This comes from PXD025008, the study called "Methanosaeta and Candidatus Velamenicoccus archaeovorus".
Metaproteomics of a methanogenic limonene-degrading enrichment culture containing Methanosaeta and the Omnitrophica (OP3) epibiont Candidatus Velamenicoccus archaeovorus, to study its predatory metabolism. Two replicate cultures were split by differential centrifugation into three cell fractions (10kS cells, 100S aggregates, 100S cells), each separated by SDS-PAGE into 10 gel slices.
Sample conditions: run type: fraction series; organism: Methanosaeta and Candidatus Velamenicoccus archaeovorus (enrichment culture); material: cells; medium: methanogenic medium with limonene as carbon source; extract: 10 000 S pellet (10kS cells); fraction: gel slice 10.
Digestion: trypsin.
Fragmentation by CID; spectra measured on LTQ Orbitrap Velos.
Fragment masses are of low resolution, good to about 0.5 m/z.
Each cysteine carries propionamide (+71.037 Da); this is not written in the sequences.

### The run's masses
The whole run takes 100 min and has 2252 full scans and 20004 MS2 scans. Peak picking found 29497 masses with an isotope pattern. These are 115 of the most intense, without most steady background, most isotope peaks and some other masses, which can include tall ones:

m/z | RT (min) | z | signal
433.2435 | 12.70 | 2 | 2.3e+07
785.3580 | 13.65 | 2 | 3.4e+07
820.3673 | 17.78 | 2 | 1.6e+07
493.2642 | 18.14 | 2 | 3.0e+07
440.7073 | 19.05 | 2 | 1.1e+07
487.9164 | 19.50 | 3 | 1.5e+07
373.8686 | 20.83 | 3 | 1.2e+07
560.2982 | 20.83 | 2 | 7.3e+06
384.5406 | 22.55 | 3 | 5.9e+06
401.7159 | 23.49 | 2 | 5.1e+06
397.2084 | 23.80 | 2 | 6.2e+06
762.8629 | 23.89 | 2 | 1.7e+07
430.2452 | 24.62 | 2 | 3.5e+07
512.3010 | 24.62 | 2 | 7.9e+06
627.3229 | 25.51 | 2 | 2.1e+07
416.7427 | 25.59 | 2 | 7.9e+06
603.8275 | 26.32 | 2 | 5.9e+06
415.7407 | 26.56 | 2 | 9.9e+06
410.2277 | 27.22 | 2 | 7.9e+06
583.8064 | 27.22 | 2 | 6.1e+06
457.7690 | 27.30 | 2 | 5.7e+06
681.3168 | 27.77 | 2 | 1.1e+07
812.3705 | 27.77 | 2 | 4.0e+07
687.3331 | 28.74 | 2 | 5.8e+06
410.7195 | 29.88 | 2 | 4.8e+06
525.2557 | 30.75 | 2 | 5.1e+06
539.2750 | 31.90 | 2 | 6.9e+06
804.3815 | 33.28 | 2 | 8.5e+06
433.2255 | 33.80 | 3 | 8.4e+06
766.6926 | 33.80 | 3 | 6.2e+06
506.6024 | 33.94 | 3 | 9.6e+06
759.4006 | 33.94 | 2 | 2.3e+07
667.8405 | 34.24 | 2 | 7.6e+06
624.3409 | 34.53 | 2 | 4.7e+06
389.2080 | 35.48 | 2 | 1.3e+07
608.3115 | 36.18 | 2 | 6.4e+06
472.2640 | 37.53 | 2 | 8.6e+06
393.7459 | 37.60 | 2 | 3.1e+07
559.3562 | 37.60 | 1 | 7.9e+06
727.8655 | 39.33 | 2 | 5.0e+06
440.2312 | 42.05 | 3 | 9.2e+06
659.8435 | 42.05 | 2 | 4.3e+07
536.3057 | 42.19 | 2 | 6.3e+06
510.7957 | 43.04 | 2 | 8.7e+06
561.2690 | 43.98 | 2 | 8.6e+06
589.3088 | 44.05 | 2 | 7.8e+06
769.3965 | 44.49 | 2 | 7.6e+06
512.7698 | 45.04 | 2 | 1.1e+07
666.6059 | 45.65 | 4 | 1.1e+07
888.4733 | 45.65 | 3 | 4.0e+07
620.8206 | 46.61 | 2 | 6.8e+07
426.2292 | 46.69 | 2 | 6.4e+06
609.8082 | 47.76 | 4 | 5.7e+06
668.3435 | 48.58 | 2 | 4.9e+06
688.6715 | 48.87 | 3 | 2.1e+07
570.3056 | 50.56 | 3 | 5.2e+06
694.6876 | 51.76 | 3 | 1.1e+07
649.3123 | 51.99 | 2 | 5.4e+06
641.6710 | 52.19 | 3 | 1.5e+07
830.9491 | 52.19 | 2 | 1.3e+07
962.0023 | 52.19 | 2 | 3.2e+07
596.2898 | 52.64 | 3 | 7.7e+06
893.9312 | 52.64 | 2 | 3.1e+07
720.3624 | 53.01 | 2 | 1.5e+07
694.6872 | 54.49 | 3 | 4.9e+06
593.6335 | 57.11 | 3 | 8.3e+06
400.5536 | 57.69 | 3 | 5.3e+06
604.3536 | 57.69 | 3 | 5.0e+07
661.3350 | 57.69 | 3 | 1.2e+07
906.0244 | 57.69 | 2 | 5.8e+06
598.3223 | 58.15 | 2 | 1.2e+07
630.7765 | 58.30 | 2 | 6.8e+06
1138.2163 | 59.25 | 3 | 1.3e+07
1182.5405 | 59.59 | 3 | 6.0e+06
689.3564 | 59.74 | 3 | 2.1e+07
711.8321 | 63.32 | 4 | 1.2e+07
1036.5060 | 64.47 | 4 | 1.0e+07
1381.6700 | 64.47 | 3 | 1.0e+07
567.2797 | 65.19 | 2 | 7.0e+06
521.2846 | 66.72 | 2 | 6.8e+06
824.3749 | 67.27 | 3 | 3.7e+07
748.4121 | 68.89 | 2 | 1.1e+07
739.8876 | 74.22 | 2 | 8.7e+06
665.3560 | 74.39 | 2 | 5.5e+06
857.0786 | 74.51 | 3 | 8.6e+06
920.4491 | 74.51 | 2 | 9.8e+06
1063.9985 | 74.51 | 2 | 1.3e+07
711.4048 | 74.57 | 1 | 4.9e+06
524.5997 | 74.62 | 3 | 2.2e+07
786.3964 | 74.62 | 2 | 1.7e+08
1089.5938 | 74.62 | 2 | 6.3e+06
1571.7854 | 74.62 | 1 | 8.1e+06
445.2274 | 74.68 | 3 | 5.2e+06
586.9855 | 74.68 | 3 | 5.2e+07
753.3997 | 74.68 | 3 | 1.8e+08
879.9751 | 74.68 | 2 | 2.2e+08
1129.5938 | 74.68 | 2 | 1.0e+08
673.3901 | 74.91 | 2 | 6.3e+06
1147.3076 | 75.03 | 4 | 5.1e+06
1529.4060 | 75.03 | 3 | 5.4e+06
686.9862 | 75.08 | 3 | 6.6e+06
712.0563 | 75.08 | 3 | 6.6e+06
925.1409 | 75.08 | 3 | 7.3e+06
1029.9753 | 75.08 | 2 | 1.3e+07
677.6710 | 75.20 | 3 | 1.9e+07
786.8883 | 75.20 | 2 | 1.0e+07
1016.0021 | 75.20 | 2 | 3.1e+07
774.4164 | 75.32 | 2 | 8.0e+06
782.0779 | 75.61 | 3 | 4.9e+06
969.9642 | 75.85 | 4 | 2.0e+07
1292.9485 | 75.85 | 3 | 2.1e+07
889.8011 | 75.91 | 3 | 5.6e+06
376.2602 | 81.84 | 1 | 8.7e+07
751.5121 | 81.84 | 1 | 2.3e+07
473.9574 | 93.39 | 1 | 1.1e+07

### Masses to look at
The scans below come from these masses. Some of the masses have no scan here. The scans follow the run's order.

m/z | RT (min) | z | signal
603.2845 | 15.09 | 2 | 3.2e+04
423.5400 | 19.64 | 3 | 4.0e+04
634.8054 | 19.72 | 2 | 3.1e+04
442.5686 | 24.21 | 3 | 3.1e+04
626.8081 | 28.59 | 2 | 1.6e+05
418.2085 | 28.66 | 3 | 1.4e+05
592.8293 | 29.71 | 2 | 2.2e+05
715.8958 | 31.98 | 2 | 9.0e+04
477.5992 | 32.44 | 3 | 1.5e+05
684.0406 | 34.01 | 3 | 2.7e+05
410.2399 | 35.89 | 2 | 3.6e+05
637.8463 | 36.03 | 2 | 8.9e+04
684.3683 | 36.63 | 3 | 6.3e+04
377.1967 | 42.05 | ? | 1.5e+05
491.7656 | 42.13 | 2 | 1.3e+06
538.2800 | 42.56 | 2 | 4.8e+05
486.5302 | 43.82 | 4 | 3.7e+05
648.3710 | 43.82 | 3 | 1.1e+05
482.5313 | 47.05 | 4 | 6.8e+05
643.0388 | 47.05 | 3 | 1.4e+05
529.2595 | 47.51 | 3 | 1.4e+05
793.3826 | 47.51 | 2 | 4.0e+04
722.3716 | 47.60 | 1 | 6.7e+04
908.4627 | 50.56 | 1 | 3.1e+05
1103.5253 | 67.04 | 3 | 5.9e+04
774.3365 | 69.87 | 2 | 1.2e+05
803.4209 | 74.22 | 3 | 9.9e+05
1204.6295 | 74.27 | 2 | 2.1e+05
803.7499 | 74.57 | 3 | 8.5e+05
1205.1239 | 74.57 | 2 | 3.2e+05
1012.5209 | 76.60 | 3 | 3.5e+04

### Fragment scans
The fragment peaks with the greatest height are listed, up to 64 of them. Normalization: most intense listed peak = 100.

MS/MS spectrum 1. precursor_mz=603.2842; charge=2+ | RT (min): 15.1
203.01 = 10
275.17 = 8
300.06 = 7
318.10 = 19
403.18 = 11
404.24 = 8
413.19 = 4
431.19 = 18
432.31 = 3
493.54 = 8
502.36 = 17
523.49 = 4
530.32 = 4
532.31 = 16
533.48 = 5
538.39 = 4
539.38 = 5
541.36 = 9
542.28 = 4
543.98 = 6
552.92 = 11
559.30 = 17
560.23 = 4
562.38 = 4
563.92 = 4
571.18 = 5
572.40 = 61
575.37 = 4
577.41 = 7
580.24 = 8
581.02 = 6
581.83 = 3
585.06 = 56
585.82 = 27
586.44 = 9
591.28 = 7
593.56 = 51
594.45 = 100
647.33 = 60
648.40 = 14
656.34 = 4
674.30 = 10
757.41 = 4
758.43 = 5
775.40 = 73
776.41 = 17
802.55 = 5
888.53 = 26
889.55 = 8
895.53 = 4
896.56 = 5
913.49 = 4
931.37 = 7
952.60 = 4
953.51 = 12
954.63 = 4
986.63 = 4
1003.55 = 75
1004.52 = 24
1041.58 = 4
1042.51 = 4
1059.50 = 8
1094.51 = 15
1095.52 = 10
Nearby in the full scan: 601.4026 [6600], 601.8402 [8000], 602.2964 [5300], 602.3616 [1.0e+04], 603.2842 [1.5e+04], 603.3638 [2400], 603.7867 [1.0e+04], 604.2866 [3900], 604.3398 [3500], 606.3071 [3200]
Leading candidate: TTDLQDQEGAK (confidence 0.99)
Assigned peaks:
594.45 precursor-H2O++
1003.55 y9
775.40 y7
647.33 y6
888.53 y8
1004.52 y9 iso1
318.10 b3
431.19 b4
502.36 y9++
776.41 y7 iso1
559.30 b5
532.31 y5
648.40 y6 iso1
403.18 a4
552.92 y10++
674.30 b6
203.01 b2
541.36 b5-H2O
1059.50 b10
404.24 y4
889.55 y8 iso1
275.17 y3
300.06 b3-H2O
931.37 b8
758.43 y7-NH3
533.48 y5 iso1
413.19 b4-H2O
1042.51 b10-NH3
913.49 b8-H2O
656.34 b6-H2O
560.23 b5 iso1
757.41 y7-H2O
1041.58 b10-H2O
432.31 b4 iso1

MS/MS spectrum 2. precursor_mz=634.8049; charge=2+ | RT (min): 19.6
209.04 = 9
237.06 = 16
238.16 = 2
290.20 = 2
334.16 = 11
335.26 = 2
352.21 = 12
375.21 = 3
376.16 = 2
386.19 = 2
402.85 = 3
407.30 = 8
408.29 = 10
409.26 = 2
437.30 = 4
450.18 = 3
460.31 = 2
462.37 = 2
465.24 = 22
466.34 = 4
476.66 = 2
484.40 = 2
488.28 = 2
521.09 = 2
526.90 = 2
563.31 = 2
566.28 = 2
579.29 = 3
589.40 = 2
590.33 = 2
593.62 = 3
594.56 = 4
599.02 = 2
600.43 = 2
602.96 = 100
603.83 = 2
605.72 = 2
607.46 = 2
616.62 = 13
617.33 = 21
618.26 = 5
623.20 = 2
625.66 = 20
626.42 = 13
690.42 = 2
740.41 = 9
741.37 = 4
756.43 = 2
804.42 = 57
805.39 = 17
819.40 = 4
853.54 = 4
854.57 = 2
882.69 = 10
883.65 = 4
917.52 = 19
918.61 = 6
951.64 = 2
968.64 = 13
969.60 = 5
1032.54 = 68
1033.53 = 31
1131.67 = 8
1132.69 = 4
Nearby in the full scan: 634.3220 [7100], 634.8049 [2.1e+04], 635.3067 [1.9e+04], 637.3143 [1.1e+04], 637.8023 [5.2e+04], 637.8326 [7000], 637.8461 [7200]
Leading candidate: HVDLPQEM[Oxidation]QR (confidence 0.99)
Assigned peaks:
1032.54 y8
804.42 y6
1033.53 y8 iso1
465.24 b4
625.66 precursor-H2O++
917.52 y7
805.39 y6 iso1
237.06 b2
352.21 b3
334.16 b3-H2O
209.04 a2
1131.67 y9
918.61 y7 iso1
1132.69 y9 iso1
437.30 a4
819.40 b7
466.34 b4 iso1
450.18 y3
402.85 y6++
579.29 y4

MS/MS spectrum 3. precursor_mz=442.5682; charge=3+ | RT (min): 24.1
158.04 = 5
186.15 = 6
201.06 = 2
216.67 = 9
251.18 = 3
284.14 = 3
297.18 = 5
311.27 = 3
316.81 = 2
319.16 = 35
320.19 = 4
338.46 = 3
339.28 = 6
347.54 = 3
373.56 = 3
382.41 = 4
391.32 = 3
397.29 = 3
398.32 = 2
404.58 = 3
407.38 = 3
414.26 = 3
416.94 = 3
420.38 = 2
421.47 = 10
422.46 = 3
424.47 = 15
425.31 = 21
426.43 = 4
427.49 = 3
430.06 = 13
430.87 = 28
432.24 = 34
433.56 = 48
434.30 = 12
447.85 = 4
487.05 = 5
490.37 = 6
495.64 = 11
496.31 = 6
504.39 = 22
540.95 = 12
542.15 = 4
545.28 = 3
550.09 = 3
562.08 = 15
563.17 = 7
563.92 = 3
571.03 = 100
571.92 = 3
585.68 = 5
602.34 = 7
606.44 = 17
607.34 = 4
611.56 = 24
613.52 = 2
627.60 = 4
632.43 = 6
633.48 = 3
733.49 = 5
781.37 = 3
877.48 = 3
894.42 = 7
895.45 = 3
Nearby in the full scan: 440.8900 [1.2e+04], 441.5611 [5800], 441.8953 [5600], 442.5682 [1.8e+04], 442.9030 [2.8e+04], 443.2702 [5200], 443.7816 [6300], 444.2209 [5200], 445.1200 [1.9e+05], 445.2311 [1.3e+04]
Leading candidate: NAGNHVTSIIGSR (confidence 0.99)
Assigned peaks:
571.03 y11++
319.16 y3
432.24 y4
504.39 b10++
606.44 y12++
216.67 y4++
894.42 b9
632.43 y6
186.15 b2
733.49 y7
297.18 b6++
447.85 b9++
391.32 b8++
545.28 y5
895.45 b9 iso1
781.37 b8
414.26 y4-H2O
633.48 y6 iso1
316.81 y6++

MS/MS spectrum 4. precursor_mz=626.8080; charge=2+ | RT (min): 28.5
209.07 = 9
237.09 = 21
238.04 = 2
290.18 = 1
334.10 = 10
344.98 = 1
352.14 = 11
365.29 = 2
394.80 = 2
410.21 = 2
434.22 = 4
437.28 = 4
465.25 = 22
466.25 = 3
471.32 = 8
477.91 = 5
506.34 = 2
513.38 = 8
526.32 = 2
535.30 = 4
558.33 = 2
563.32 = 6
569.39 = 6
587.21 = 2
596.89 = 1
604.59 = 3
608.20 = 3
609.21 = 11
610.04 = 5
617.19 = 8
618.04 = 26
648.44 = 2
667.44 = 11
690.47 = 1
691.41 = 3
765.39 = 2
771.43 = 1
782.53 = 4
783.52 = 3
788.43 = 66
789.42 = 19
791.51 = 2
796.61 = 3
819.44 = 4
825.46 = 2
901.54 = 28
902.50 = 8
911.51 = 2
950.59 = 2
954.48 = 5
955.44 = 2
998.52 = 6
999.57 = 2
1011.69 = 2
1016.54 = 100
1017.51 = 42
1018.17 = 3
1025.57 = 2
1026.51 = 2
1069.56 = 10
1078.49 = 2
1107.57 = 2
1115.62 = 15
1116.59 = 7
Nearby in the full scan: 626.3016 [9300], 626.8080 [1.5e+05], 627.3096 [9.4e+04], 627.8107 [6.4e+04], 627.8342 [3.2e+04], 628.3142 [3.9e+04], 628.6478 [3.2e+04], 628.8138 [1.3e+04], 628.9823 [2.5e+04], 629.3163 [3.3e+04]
Relative to scan 2, the neutral mass is about 15.99 Da lighter. Shared peaks include scan 2's b2, b3, b4 and b7. Moved by the same mass, divided by the ion's charge: that scan's y3 to 434.22, y4 to 563.32, y6 to 788.43, y6++ to 394.80, y7 to 901.54.
Leading candidate: HVDLPQEMQR (confidence 0.99)
Assigned peaks:
1016.54 y8
788.43 y6
1017.51 y8 iso1
901.54 y7
618.04 precursor-H2O++
465.25 b4
237.09 b2
789.42 y6 iso1
1115.62 y9
352.14 b3
334.10 b3-H2O
209.07 a2
902.50 y7 iso1
1116.59 y9 iso1
563.32 y4
998.52 y8-H2O
434.22 y3
819.44 b7
437.28 a4
466.25 b4 iso1
691.41 y5
558.33 y9++
1078.49 b9
394.80 y6++
950.59 b8
690.47 b6

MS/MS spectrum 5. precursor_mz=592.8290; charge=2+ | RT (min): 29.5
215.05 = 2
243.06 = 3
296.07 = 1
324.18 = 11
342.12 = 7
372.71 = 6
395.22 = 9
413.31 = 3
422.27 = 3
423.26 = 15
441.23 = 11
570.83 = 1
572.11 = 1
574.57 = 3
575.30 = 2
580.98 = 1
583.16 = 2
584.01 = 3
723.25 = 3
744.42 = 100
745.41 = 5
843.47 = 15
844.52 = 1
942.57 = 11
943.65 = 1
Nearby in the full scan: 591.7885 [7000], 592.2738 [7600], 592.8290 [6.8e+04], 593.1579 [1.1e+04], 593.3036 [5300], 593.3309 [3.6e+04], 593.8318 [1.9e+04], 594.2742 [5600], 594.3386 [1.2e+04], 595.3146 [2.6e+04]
Leading candidate: EIVVPTEQAAK (confidence 0.90)
Assigned peaks:
744.42 y7
843.47 y8
423.26 b4-H2O
441.23 b4
324.18 b3-H2O
942.57 y9
342.12 b3
372.71 y7++
745.41 y7 iso1
422.27 y8++
584.01 precursor-H2O++
243.06 b2
413.31 a4
215.05 a2
844.52 y8 iso1
943.65 y9 iso1

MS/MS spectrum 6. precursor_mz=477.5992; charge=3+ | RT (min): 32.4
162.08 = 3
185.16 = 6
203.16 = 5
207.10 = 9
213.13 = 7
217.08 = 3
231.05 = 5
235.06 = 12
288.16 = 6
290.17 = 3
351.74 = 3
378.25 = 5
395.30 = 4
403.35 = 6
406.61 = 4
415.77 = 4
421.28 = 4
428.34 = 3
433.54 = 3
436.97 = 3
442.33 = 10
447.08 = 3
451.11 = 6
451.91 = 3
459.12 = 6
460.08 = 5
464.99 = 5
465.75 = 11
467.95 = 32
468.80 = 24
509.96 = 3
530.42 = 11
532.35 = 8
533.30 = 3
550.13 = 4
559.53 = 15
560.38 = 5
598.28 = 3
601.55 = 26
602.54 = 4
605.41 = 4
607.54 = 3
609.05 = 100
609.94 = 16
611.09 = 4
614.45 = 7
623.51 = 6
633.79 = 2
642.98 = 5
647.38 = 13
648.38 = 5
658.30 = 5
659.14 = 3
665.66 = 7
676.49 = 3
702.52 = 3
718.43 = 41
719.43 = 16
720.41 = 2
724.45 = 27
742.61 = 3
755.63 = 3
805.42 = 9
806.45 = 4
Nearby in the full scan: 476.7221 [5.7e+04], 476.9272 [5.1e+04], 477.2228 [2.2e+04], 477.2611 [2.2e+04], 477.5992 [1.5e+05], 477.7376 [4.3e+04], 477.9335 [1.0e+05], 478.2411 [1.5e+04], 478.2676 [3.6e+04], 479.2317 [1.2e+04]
Leading candidate: GKETLEATAAQIAK (confidence 0.99)
Assigned peaks:
601.55 y6
530.42 y5
442.33 y4-NH3 or b9-H2O++
658.30 b6
602.54 y6 iso1
702.52 y7

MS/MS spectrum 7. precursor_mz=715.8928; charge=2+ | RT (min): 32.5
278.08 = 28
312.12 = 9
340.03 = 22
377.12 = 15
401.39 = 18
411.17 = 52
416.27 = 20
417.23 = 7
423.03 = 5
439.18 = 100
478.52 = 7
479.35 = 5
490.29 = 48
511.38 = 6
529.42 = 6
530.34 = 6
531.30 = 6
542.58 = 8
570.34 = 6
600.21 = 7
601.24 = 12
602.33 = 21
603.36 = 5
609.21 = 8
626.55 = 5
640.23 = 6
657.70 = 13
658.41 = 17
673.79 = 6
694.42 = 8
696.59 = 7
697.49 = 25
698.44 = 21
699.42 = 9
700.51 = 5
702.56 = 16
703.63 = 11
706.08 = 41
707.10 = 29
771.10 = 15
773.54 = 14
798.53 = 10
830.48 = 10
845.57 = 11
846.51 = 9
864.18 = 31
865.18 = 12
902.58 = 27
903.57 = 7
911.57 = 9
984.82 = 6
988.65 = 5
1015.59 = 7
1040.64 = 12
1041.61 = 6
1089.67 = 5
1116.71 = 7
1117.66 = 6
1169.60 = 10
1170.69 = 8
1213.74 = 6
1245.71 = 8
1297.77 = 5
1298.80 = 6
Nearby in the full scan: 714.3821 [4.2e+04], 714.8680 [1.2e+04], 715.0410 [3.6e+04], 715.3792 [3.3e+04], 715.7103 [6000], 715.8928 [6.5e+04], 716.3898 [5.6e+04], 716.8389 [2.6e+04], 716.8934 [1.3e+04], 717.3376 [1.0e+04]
Leading candidate: GKETLEATAAQIAK (confidence 0.99)
Assigned peaks:
902.58 y9
416.27 b4
658.41 b6
702.56 y7
773.54 y8
830.48 b8
1245.71 y12
903.57 y9 iso1
1116.71 y11
1015.59 y10
417.23 b4 iso1
511.38 b5-H2O
529.42 b5
1213.74 b12
1117.66 y11 iso1

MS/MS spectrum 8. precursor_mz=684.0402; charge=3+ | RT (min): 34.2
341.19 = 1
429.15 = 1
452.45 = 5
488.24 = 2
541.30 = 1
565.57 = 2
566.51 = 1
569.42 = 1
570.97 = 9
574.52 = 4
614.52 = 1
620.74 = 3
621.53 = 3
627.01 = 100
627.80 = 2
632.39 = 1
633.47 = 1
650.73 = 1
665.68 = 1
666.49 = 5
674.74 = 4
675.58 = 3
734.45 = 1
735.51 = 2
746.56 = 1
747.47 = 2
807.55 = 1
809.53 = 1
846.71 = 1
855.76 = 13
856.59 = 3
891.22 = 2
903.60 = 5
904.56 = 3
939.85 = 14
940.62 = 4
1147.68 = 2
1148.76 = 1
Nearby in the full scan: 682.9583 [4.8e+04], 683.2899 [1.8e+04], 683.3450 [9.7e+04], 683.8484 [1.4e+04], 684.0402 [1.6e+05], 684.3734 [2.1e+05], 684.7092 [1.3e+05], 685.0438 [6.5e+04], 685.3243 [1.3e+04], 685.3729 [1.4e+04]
Leading candidate: TAPAPQEKPVGAPANTVVFR (confidence 0.99)
Assigned peaks:
627.01 y18+++
939.85 y18++
855.76 y16++
570.97 y16+++
903.60 y8
452.45 y8++
574.52 b12++
904.56 y8 iso1
1147.68 b12
1148.76 b12 iso1

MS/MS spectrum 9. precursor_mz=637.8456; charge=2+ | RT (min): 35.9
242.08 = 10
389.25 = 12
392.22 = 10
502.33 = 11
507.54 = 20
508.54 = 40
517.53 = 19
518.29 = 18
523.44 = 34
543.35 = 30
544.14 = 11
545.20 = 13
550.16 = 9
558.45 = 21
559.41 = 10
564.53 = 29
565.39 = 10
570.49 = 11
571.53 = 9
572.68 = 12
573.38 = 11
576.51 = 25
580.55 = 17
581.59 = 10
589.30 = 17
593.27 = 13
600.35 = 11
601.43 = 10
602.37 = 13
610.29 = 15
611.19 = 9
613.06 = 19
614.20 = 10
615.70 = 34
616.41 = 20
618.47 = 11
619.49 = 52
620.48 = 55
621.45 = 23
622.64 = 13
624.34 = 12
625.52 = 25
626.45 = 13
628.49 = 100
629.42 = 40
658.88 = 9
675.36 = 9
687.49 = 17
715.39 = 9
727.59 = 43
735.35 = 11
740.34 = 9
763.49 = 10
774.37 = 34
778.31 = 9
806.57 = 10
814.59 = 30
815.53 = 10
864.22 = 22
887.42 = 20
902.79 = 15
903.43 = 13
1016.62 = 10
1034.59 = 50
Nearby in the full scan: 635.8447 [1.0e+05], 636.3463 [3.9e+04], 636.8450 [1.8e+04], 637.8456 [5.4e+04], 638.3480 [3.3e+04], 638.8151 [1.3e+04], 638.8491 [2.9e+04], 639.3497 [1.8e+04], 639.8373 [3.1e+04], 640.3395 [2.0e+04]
Leading candidate: no peptide assigned

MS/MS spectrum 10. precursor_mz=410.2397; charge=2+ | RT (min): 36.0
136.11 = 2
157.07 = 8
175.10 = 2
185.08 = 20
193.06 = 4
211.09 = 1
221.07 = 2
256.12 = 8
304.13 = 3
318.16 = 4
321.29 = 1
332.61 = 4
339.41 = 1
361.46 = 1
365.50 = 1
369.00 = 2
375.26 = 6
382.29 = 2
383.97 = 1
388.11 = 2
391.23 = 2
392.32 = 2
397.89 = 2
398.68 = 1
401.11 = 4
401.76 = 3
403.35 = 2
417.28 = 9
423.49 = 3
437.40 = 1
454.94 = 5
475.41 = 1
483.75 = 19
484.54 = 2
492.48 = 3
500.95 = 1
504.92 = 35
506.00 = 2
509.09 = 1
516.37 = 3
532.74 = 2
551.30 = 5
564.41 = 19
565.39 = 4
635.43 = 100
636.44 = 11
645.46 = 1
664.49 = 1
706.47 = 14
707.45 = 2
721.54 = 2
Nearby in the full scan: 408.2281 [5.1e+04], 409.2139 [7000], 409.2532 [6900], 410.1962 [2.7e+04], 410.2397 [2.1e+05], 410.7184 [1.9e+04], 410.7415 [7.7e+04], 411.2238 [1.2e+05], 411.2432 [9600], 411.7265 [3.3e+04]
Leading candidate: IAAFLER (confidence 0.99)
Assigned peaks:
635.43 y5
185.08 b2
564.41 y4
706.47 y6
636.44 y5 iso1
417.28 y3
157.07 y1-H2O or a2
256.12 b3
375.26 a4
565.39 y4 iso1
304.13 y2
516.37 b5
403.35 b4
707.45 y6 iso1

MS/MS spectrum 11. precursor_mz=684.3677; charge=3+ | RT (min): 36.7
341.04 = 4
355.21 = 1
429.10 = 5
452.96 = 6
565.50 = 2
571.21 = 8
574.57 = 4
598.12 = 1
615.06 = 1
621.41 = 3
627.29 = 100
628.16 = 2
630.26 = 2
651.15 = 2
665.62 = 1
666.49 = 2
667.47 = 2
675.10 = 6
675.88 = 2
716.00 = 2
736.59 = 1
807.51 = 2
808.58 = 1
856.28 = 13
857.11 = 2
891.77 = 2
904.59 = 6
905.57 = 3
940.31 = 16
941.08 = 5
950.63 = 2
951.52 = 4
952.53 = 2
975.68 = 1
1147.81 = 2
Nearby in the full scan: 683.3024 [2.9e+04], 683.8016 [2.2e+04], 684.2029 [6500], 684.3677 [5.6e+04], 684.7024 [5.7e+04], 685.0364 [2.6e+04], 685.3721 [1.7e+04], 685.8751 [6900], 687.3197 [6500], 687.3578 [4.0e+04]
Against scan 8, this peptide measures about 0.98 Da heavier. Recurring here: that scan's b12, b12++, y16+++, y18++ and y18+++.
Leading candidate: TAPAPQEKPVGAPAN[Deamidated]TVVFR (confidence 0.90)
Assigned peaks:
627.29 y18+++
940.31 y18++
856.28 y16++
571.21 y16+++
904.59 y8
574.57 b12++
621.41 y5
905.57 y8 iso1
667.47 a7
1147.81 b12

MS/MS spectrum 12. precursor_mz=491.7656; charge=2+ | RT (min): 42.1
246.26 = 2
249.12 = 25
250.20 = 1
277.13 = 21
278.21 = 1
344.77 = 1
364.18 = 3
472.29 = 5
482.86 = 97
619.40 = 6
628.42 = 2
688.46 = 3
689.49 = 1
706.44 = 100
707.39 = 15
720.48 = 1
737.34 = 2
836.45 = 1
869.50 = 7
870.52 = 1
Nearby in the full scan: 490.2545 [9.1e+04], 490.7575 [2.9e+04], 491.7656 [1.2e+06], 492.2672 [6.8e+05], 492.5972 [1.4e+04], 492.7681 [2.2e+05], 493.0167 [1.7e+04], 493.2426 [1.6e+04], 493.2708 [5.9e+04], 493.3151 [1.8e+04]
Leading candidate: IYSFPEVK (confidence 0.95)
Assigned peaks:
706.44 y6
482.86 precursor-H2O++
249.12 a2
277.13 b2
707.39 y6 iso1
869.50 y7
619.40 y5
472.29 y4
364.18 b3
688.46 y6-H2O
246.26 y2
737.34 b6
689.49 y6-H2O iso1
836.45 b7
870.52 y7 iso1

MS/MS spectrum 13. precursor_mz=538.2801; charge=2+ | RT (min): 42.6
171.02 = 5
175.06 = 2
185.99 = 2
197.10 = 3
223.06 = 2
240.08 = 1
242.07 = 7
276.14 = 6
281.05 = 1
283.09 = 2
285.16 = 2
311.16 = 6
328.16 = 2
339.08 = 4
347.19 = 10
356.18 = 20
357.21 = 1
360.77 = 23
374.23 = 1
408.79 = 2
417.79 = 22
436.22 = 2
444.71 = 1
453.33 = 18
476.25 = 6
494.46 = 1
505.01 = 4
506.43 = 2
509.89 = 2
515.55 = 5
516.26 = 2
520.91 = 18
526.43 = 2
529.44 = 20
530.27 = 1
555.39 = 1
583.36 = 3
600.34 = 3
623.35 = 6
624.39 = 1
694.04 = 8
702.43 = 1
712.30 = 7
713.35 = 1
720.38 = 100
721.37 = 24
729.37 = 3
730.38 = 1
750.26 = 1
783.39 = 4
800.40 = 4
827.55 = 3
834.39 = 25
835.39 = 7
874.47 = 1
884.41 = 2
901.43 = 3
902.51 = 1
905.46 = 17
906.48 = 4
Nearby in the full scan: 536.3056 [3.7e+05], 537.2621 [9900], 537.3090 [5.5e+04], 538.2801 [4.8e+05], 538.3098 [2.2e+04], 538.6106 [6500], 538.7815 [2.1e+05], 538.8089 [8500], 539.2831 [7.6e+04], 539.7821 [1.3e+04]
Leading candidate: GLANPFEATR (confidence 0.99)
Assigned peaks:
720.38 y6
834.39 y7
721.37 y6 iso1
360.77 y6++
417.79 y7++
356.18 b4
529.44 precursor-H2O++
453.33 b5 or y8++
905.46 y8
347.19 y3
242.07 b3
712.30 b7-NH3
835.39 y7 iso1
476.25 y4
276.14 y2
623.35 y5
171.02 b2
906.48 y8 iso1
800.40 b8
339.08 b4-NH3
783.39 b8-NH3
729.37 b7
583.36 b6-NH3
901.43 b9
600.34 b6
328.16 a4
436.22 b5-NH3
175.06 y1
357.21 b4 iso1
713.35 b7-NH3 iso1
624.39 y5 iso1
902.51 b9 iso1
730.38 b7 iso1

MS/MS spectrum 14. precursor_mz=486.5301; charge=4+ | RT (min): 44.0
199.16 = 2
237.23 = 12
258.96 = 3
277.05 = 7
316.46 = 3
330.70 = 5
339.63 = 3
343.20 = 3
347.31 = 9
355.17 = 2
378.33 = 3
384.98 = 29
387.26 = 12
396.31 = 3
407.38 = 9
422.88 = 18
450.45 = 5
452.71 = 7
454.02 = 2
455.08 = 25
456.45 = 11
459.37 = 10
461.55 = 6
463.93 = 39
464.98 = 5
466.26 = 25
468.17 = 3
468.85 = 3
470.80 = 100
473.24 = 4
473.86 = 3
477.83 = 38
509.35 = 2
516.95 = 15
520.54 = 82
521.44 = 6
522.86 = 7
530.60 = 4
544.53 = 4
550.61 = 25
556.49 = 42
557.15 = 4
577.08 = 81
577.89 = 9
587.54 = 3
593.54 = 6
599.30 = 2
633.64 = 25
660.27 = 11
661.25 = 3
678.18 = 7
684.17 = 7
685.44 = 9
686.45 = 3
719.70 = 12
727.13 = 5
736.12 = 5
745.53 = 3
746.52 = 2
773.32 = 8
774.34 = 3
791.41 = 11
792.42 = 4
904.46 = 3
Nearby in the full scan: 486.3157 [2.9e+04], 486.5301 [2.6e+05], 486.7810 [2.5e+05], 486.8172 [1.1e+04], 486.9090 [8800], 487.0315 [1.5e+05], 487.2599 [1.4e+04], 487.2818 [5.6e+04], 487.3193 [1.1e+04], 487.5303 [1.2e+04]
Leading candidate: M[Oxidation]ETQATLILIKPDGLKR (confidence 0.99)
Assigned peaks:
520.54 y9++
577.08 y10++
556.49 y15+++
463.93 y8++
384.98 y10+++
633.64 y11++
422.88 y11+++
719.70 y13++
237.23 y4++
660.27 b6-H2O
791.41 b7
456.45 y12+++ or y4-NH3
347.31 y9+++
685.44 y6
407.38 y7++
773.32 b7-H2O
684.17 y12++
277.05 b2
736.12 b13++
473.24 y4
792.42 b7 iso1
686.45 y6 iso1
904.46 b8
509.35 b9++

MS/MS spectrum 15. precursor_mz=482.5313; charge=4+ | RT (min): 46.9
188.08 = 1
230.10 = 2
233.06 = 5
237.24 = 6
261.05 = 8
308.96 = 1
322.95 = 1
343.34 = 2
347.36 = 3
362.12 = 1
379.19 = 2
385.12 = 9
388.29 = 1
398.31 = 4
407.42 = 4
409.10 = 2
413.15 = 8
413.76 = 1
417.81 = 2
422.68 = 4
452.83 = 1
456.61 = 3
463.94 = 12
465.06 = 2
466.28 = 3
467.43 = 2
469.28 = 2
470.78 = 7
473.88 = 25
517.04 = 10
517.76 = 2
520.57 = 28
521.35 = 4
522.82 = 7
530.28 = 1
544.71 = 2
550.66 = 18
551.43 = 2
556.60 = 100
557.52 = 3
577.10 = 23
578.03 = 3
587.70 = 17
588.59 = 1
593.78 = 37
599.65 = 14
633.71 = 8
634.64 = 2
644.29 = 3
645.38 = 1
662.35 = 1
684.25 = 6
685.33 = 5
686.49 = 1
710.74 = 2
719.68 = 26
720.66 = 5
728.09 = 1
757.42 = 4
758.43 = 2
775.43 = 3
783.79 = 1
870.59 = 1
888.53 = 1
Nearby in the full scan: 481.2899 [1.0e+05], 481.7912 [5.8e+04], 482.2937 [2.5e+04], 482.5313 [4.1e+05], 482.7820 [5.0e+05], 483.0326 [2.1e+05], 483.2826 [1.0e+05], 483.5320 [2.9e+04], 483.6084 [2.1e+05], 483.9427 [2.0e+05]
Compared with scan 14, the neutral mass is about 16.00 Da lighter. The peaks in common include that scan's y8++, y9++, y10++, y10+++, y11++, y12++, y13++ and y15+++. Moved by the same mass: that scan's b2 to 261.05, b7 to 775.43.
Leading candidate: METQATLILIKPDGLKR (confidence 0.99)
Assigned peaks:
556.60 y15+++
593.78 y16-H2O+++ or y16-NH3+++
520.57 y9++
719.68 y13++
577.10 y10++
599.65 y16+++
463.94 y8++
517.04 y14-H2O+++ or y14-NH3+++
385.12 y10+++
633.71 y11++
261.05 b2
522.82 y14+++
684.25 y12++
237.24 y4++
233.06 a2
757.42 b7-H2O
407.42 y7++
775.43 b7
644.29 b6-H2O
758.43 b7-H2O iso1
645.38 b6-H2O iso1

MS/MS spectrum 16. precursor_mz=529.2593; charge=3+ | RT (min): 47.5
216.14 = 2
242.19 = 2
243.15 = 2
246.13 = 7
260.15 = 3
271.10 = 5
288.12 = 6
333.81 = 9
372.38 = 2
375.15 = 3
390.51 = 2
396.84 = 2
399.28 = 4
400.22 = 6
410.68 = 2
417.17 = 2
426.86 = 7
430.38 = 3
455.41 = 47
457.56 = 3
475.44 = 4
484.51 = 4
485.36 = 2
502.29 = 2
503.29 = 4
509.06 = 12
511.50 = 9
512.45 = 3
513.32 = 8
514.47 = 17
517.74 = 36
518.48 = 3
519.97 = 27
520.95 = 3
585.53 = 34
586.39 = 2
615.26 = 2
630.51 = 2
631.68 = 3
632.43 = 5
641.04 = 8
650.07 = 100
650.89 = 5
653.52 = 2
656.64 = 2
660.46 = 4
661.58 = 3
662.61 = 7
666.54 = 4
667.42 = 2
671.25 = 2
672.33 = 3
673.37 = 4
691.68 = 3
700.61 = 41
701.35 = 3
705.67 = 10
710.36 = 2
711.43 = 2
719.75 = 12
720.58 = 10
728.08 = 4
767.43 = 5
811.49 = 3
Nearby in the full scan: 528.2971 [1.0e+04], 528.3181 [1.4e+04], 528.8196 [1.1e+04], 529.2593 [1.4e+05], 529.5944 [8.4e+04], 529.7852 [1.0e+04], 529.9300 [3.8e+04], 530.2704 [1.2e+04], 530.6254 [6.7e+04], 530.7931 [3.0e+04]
Leading candidate: WTELFGGEYKEAR (confidence 0.99)
Assigned peaks:
650.07 y11++
455.41 y8++
700.61 y12++
585.53 y10++
519.97 y9-H2O++
333.81 y5++
246.13 y2
426.86 y7++
288.12 b2
503.29 y4
375.15 y3
417.17 b3

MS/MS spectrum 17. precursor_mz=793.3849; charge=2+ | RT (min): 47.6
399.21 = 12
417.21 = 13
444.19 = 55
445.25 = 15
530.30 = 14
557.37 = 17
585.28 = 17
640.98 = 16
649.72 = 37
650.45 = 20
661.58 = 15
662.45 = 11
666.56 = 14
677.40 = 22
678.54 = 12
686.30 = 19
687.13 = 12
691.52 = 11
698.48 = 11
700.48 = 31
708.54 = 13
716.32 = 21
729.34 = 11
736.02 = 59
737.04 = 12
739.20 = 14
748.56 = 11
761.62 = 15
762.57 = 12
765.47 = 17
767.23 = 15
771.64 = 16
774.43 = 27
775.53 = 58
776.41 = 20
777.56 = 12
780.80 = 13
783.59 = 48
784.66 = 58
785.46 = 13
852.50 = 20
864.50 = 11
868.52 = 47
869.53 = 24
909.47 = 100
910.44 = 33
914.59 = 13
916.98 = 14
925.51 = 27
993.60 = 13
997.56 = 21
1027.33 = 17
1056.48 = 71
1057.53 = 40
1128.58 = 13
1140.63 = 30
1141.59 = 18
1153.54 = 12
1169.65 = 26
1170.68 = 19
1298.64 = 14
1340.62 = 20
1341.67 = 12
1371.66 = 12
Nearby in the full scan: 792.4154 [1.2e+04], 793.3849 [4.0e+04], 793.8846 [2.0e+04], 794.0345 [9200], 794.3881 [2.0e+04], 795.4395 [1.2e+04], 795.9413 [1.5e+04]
Same neutral mass as scan 16, at another charge and at about the same time. Shared peaks include that scan's b3, y11++ and y12++.
Leading candidate: WTELFGGEYKEAR (confidence 0.99)
Assigned peaks:
909.47 y8
1056.48 y9
784.66 precursor-H2O++
1057.53 y9 iso1
649.72 y11++
910.44 y8 iso1
700.48 y12++
1169.65 y10
677.40 b5
716.32 b6-H2O
1340.62 b11
852.50 y7
1170.68 y10 iso1
1298.64 y11
530.30 b4
417.21 b3
399.21 b3-H2O
678.54 b5 iso1
1341.67 b11 iso1

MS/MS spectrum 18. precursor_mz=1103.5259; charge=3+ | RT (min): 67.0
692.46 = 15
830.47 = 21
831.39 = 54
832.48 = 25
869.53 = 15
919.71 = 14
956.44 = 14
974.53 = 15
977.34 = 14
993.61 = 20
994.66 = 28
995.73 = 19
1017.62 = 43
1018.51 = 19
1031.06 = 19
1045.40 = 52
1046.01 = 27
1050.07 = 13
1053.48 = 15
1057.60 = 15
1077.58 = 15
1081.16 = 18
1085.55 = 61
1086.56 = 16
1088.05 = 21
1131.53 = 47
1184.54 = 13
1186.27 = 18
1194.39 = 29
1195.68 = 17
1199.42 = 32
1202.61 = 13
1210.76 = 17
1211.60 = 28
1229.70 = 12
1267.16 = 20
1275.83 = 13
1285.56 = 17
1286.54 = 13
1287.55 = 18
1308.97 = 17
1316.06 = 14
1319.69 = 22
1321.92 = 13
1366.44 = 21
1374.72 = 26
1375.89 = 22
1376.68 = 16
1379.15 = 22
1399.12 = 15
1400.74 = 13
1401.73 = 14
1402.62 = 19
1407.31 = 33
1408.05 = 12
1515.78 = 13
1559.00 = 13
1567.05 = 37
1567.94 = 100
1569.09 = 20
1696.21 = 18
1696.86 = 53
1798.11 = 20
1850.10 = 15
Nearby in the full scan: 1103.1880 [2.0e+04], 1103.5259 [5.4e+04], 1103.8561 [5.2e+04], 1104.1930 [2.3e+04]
Leading candidate: no peptide assigned

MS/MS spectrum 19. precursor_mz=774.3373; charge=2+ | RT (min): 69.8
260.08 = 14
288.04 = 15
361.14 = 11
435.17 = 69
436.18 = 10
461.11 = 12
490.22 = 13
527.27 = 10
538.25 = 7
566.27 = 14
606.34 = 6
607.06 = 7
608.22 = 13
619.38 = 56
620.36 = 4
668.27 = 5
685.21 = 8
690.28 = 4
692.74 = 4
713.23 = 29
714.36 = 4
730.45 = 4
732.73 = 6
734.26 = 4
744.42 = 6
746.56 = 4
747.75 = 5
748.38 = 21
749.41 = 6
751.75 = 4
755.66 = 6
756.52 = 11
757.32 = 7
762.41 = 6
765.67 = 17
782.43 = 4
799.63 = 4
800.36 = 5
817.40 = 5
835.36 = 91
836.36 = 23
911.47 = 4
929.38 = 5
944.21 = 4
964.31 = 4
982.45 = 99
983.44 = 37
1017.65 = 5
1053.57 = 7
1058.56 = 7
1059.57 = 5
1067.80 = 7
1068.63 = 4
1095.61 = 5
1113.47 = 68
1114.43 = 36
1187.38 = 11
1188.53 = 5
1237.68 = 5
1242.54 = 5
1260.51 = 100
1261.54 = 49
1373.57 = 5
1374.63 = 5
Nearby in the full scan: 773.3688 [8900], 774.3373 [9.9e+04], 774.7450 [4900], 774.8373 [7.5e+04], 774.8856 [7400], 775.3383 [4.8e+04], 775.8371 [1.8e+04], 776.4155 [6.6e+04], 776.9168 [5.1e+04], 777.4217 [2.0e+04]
Leading candidate: CLFMFSEEEWR (confidence 0.99)
Assigned peaks:
1260.51 y9
982.45 y7
835.36 y6
435.17 b3
1113.47 y8
619.38 y4
1261.54 y9 iso1
983.44 y7 iso1
1114.43 y8 iso1
713.23 b5
836.36 y6 iso1
748.38 y5
288.04 b2
566.27 b4
260.08 a2
490.22 y3
1187.38 b9
361.14 y2
436.18 b3 iso1
685.21 a5
538.25 a4
1058.56 b8
749.41 y5 iso1
1188.53 b9 iso1
817.40 y6-H2O
1059.57 b8 iso1
929.38 b7
1242.54 y9-H2O
800.36 b6
964.31 y7-H2O
620.36 y4 iso1
714.36 b5 iso1
782.43 b6-H2O
911.47 b7-H2O

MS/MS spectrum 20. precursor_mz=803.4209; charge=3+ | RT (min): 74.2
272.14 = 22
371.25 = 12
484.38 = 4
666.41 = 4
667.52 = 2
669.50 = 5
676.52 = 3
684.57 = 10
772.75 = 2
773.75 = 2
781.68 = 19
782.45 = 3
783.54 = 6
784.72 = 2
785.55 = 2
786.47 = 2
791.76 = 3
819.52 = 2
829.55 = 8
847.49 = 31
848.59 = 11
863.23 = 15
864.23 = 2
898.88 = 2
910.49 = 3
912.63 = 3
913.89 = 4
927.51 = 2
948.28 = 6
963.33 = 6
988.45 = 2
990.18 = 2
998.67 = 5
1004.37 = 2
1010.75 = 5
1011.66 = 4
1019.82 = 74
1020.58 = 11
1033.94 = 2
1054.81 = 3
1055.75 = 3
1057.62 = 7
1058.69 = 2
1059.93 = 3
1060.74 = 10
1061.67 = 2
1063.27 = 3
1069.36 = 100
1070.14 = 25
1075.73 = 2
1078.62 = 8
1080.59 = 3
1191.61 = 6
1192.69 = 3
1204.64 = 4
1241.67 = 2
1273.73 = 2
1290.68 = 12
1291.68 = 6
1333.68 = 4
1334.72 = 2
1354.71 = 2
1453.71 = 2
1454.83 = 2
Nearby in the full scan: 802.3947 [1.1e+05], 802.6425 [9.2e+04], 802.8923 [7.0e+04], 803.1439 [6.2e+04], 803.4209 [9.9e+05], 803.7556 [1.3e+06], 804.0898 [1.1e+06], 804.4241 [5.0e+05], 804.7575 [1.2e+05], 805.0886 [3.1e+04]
Leading candidate: LAVETGLYPIFEYENGQLVPR (confidence 0.99)
Assigned peaks:
1069.36 b19++
1019.82 b18++
847.49 b8
272.14 y2
781.68 y13++
863.23 y14++
371.25 y3
848.59 b8 iso1
684.57 b7
829.55 b8-H2O
948.28 y16++
783.54 y7
998.67 y17++
669.50 y6
666.41 b7-H2O
484.38 y4
676.52 y11++
912.63 y8
1063.27 y18++
784.72 y7 iso1
1075.73 y9

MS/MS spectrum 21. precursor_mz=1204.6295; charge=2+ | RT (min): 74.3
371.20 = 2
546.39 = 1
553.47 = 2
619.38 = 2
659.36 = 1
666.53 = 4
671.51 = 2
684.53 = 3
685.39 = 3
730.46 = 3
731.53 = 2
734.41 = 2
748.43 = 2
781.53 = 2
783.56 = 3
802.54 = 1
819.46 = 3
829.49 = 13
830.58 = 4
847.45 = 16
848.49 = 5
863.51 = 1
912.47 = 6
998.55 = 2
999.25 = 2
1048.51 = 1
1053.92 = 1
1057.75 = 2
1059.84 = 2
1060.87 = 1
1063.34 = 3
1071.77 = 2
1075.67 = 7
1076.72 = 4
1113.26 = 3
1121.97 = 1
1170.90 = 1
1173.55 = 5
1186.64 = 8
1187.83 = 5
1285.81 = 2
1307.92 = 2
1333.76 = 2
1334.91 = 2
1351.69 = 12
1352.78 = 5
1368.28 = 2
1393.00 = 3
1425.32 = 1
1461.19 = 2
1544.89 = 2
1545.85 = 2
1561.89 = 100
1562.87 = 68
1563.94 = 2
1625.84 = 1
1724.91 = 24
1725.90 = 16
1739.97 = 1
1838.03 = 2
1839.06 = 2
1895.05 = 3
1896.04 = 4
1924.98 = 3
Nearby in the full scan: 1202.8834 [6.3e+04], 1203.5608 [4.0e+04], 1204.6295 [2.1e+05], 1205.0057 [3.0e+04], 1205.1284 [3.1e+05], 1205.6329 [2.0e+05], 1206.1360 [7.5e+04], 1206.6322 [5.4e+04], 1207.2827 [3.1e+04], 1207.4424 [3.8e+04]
The same neutral mass as scan 20, in a different charge state and at about the same time. The peaks in common include that scan's b7, b8, y7, y8, y9, y17++ and y18++.
Leading candidate: LAVETGLYPIFEYENGQLVPR (confidence 0.99)
Assigned peaks:
1561.89 y13
1562.87 y13 iso1
1724.91 y14
847.45 b8
1725.90 y14 iso1
829.49 b8-H2O
1351.69 y11
1075.67 y9
912.47 y8
848.49 b8 iso1
1352.78 y11 iso1
1076.72 y9 iso1
1896.04 y16 iso1
666.53 b7-H2O
830.58 b8-H2O iso1
1895.05 y16
1924.98 b17
819.46 a8
684.53 b7
1063.34 y18++
783.56 y7
1057.75 b10
998.55 y17++
1838.03 y15
1839.06 y15 iso1
1739.97 b15
1625.84 b14

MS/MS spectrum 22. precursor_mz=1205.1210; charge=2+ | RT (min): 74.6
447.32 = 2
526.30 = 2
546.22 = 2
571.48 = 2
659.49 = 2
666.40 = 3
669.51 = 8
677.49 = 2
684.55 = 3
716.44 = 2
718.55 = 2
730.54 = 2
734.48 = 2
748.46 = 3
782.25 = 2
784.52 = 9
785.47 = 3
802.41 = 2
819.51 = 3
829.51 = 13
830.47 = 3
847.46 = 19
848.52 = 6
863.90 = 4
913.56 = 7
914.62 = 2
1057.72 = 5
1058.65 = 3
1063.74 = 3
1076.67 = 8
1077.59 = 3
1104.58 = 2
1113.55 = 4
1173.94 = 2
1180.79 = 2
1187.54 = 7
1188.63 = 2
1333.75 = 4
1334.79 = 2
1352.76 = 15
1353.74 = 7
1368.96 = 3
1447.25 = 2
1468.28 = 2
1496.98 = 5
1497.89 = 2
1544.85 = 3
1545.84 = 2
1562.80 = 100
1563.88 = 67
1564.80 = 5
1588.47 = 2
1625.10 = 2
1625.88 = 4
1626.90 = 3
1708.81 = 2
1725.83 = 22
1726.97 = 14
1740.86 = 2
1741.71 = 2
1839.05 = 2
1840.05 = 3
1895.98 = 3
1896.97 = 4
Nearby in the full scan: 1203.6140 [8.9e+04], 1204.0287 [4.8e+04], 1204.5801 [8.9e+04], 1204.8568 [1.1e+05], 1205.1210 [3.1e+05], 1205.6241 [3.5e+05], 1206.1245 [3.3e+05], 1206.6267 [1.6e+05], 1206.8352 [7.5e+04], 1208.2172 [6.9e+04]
Relative to scan 21, the neutral mass is about 0.98 Da heavier. The peaks in common include scan 21's b7, b8, b10, b14 and y18++.
Leading candidate: LAVETGLYPIFEYEN[Deamidated]GQLVPR (confidence 0.99)
Assigned peaks:
1562.80 y13
1563.88 y13 iso1
1725.83 y14
847.46 b8
1352.76 y11
1726.97 y14 iso1
829.51 b8-H2O
784.52 y7
1076.67 y9
669.51 y6
1353.74 y11 iso1
913.56 y8
848.52 b8 iso1
1057.72 b10
1496.98 b13
1625.88 b14
1333.75 b12
1896.97 y16 iso1
684.55 b7
666.40 b7-H2O
1895.98 y16
819.51 a8
1544.85 y13-H2O
1063.74 y18++
1626.90 b14 iso1
785.47 y7 iso1
1840.05 y15 iso1
1077.59 y9 iso1
1740.86 b15
571.48 b6
1839.05 y15
1741.71 b15 iso1
914.62 y8 iso1
1497.89 b13 iso1

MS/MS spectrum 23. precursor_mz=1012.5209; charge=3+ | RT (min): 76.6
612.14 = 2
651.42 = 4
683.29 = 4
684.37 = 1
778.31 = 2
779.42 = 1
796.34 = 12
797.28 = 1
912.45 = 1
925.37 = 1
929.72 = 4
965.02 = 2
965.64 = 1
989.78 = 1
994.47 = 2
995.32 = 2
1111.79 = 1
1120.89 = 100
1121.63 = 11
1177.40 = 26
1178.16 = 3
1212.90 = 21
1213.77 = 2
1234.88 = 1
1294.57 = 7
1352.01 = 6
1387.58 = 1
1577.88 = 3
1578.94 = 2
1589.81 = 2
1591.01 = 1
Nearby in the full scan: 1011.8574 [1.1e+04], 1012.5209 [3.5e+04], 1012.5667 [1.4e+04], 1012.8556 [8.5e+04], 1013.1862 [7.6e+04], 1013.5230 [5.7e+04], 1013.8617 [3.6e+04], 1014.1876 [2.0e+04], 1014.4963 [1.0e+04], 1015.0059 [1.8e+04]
Leading candidate: DFADYALPLTAGGFIYLAGSDLIPELHR (confidence 0.90)
Assigned peaks:
1120.89 y21++
1177.40 y22++
1212.90 y23++
796.34 b7
1294.57 y24++
1352.01 y25++
929.72 y17++
651.42 y5
683.29 b6
965.02 y18++
797.28 b7 iso1
684.37 b6 iso1

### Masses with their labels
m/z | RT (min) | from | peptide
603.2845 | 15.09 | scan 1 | TTDLQDQEGAK
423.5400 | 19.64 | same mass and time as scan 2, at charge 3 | HVDLPQEM[Oxidation]QR
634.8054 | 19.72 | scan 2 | HVDLPQEM[Oxidation]QR
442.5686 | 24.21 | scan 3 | NAGNHVTSIIGSR
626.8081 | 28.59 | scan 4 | HVDLPQEMQR
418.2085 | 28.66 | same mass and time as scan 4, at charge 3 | HVDLPQEMQR
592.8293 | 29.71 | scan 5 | EIVVPTEQAAK
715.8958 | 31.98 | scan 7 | GKETLEATAAQIAK
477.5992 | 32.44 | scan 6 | GKETLEATAAQIAK
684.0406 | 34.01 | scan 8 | TAPAPQEKPVGAPANTVVFR
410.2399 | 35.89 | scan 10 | IAAFLER
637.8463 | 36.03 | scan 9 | not assigned
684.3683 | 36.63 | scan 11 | TAPAPQEKPVGAPAN[Deamidated]TVVFR
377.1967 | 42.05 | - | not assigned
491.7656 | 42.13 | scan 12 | IYSFPEVK
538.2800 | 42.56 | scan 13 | GLANPFEATR
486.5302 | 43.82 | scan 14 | M[Oxidation]ETQATLILIKPDGLKR
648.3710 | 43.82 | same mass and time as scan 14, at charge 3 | M[Oxidation]ETQATLILIKPDGLKR
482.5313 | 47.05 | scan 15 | METQATLILIKPDGLKR
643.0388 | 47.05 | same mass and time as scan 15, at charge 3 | METQATLILIKPDGLKR
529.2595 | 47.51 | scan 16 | WTELFGGEYKEAR
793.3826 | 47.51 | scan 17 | WTELFGGEYKEAR
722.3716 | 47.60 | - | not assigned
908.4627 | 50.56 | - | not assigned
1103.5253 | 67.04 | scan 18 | not assigned
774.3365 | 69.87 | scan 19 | CLFMFSEEEWR
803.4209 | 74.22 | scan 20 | LAVETGLYPIFEYENGQLVPR
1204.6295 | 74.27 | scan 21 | LAVETGLYPIFEYENGQLVPR
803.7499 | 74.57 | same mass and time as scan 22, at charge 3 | LAVETGLYPIFEYEN[Deamidated]GQLVPR
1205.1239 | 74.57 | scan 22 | LAVETGLYPIFEYEN[Deamidated]GQLVPR
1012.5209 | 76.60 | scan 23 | DFADYALPLTAGGFIYLAGSDLIPELHR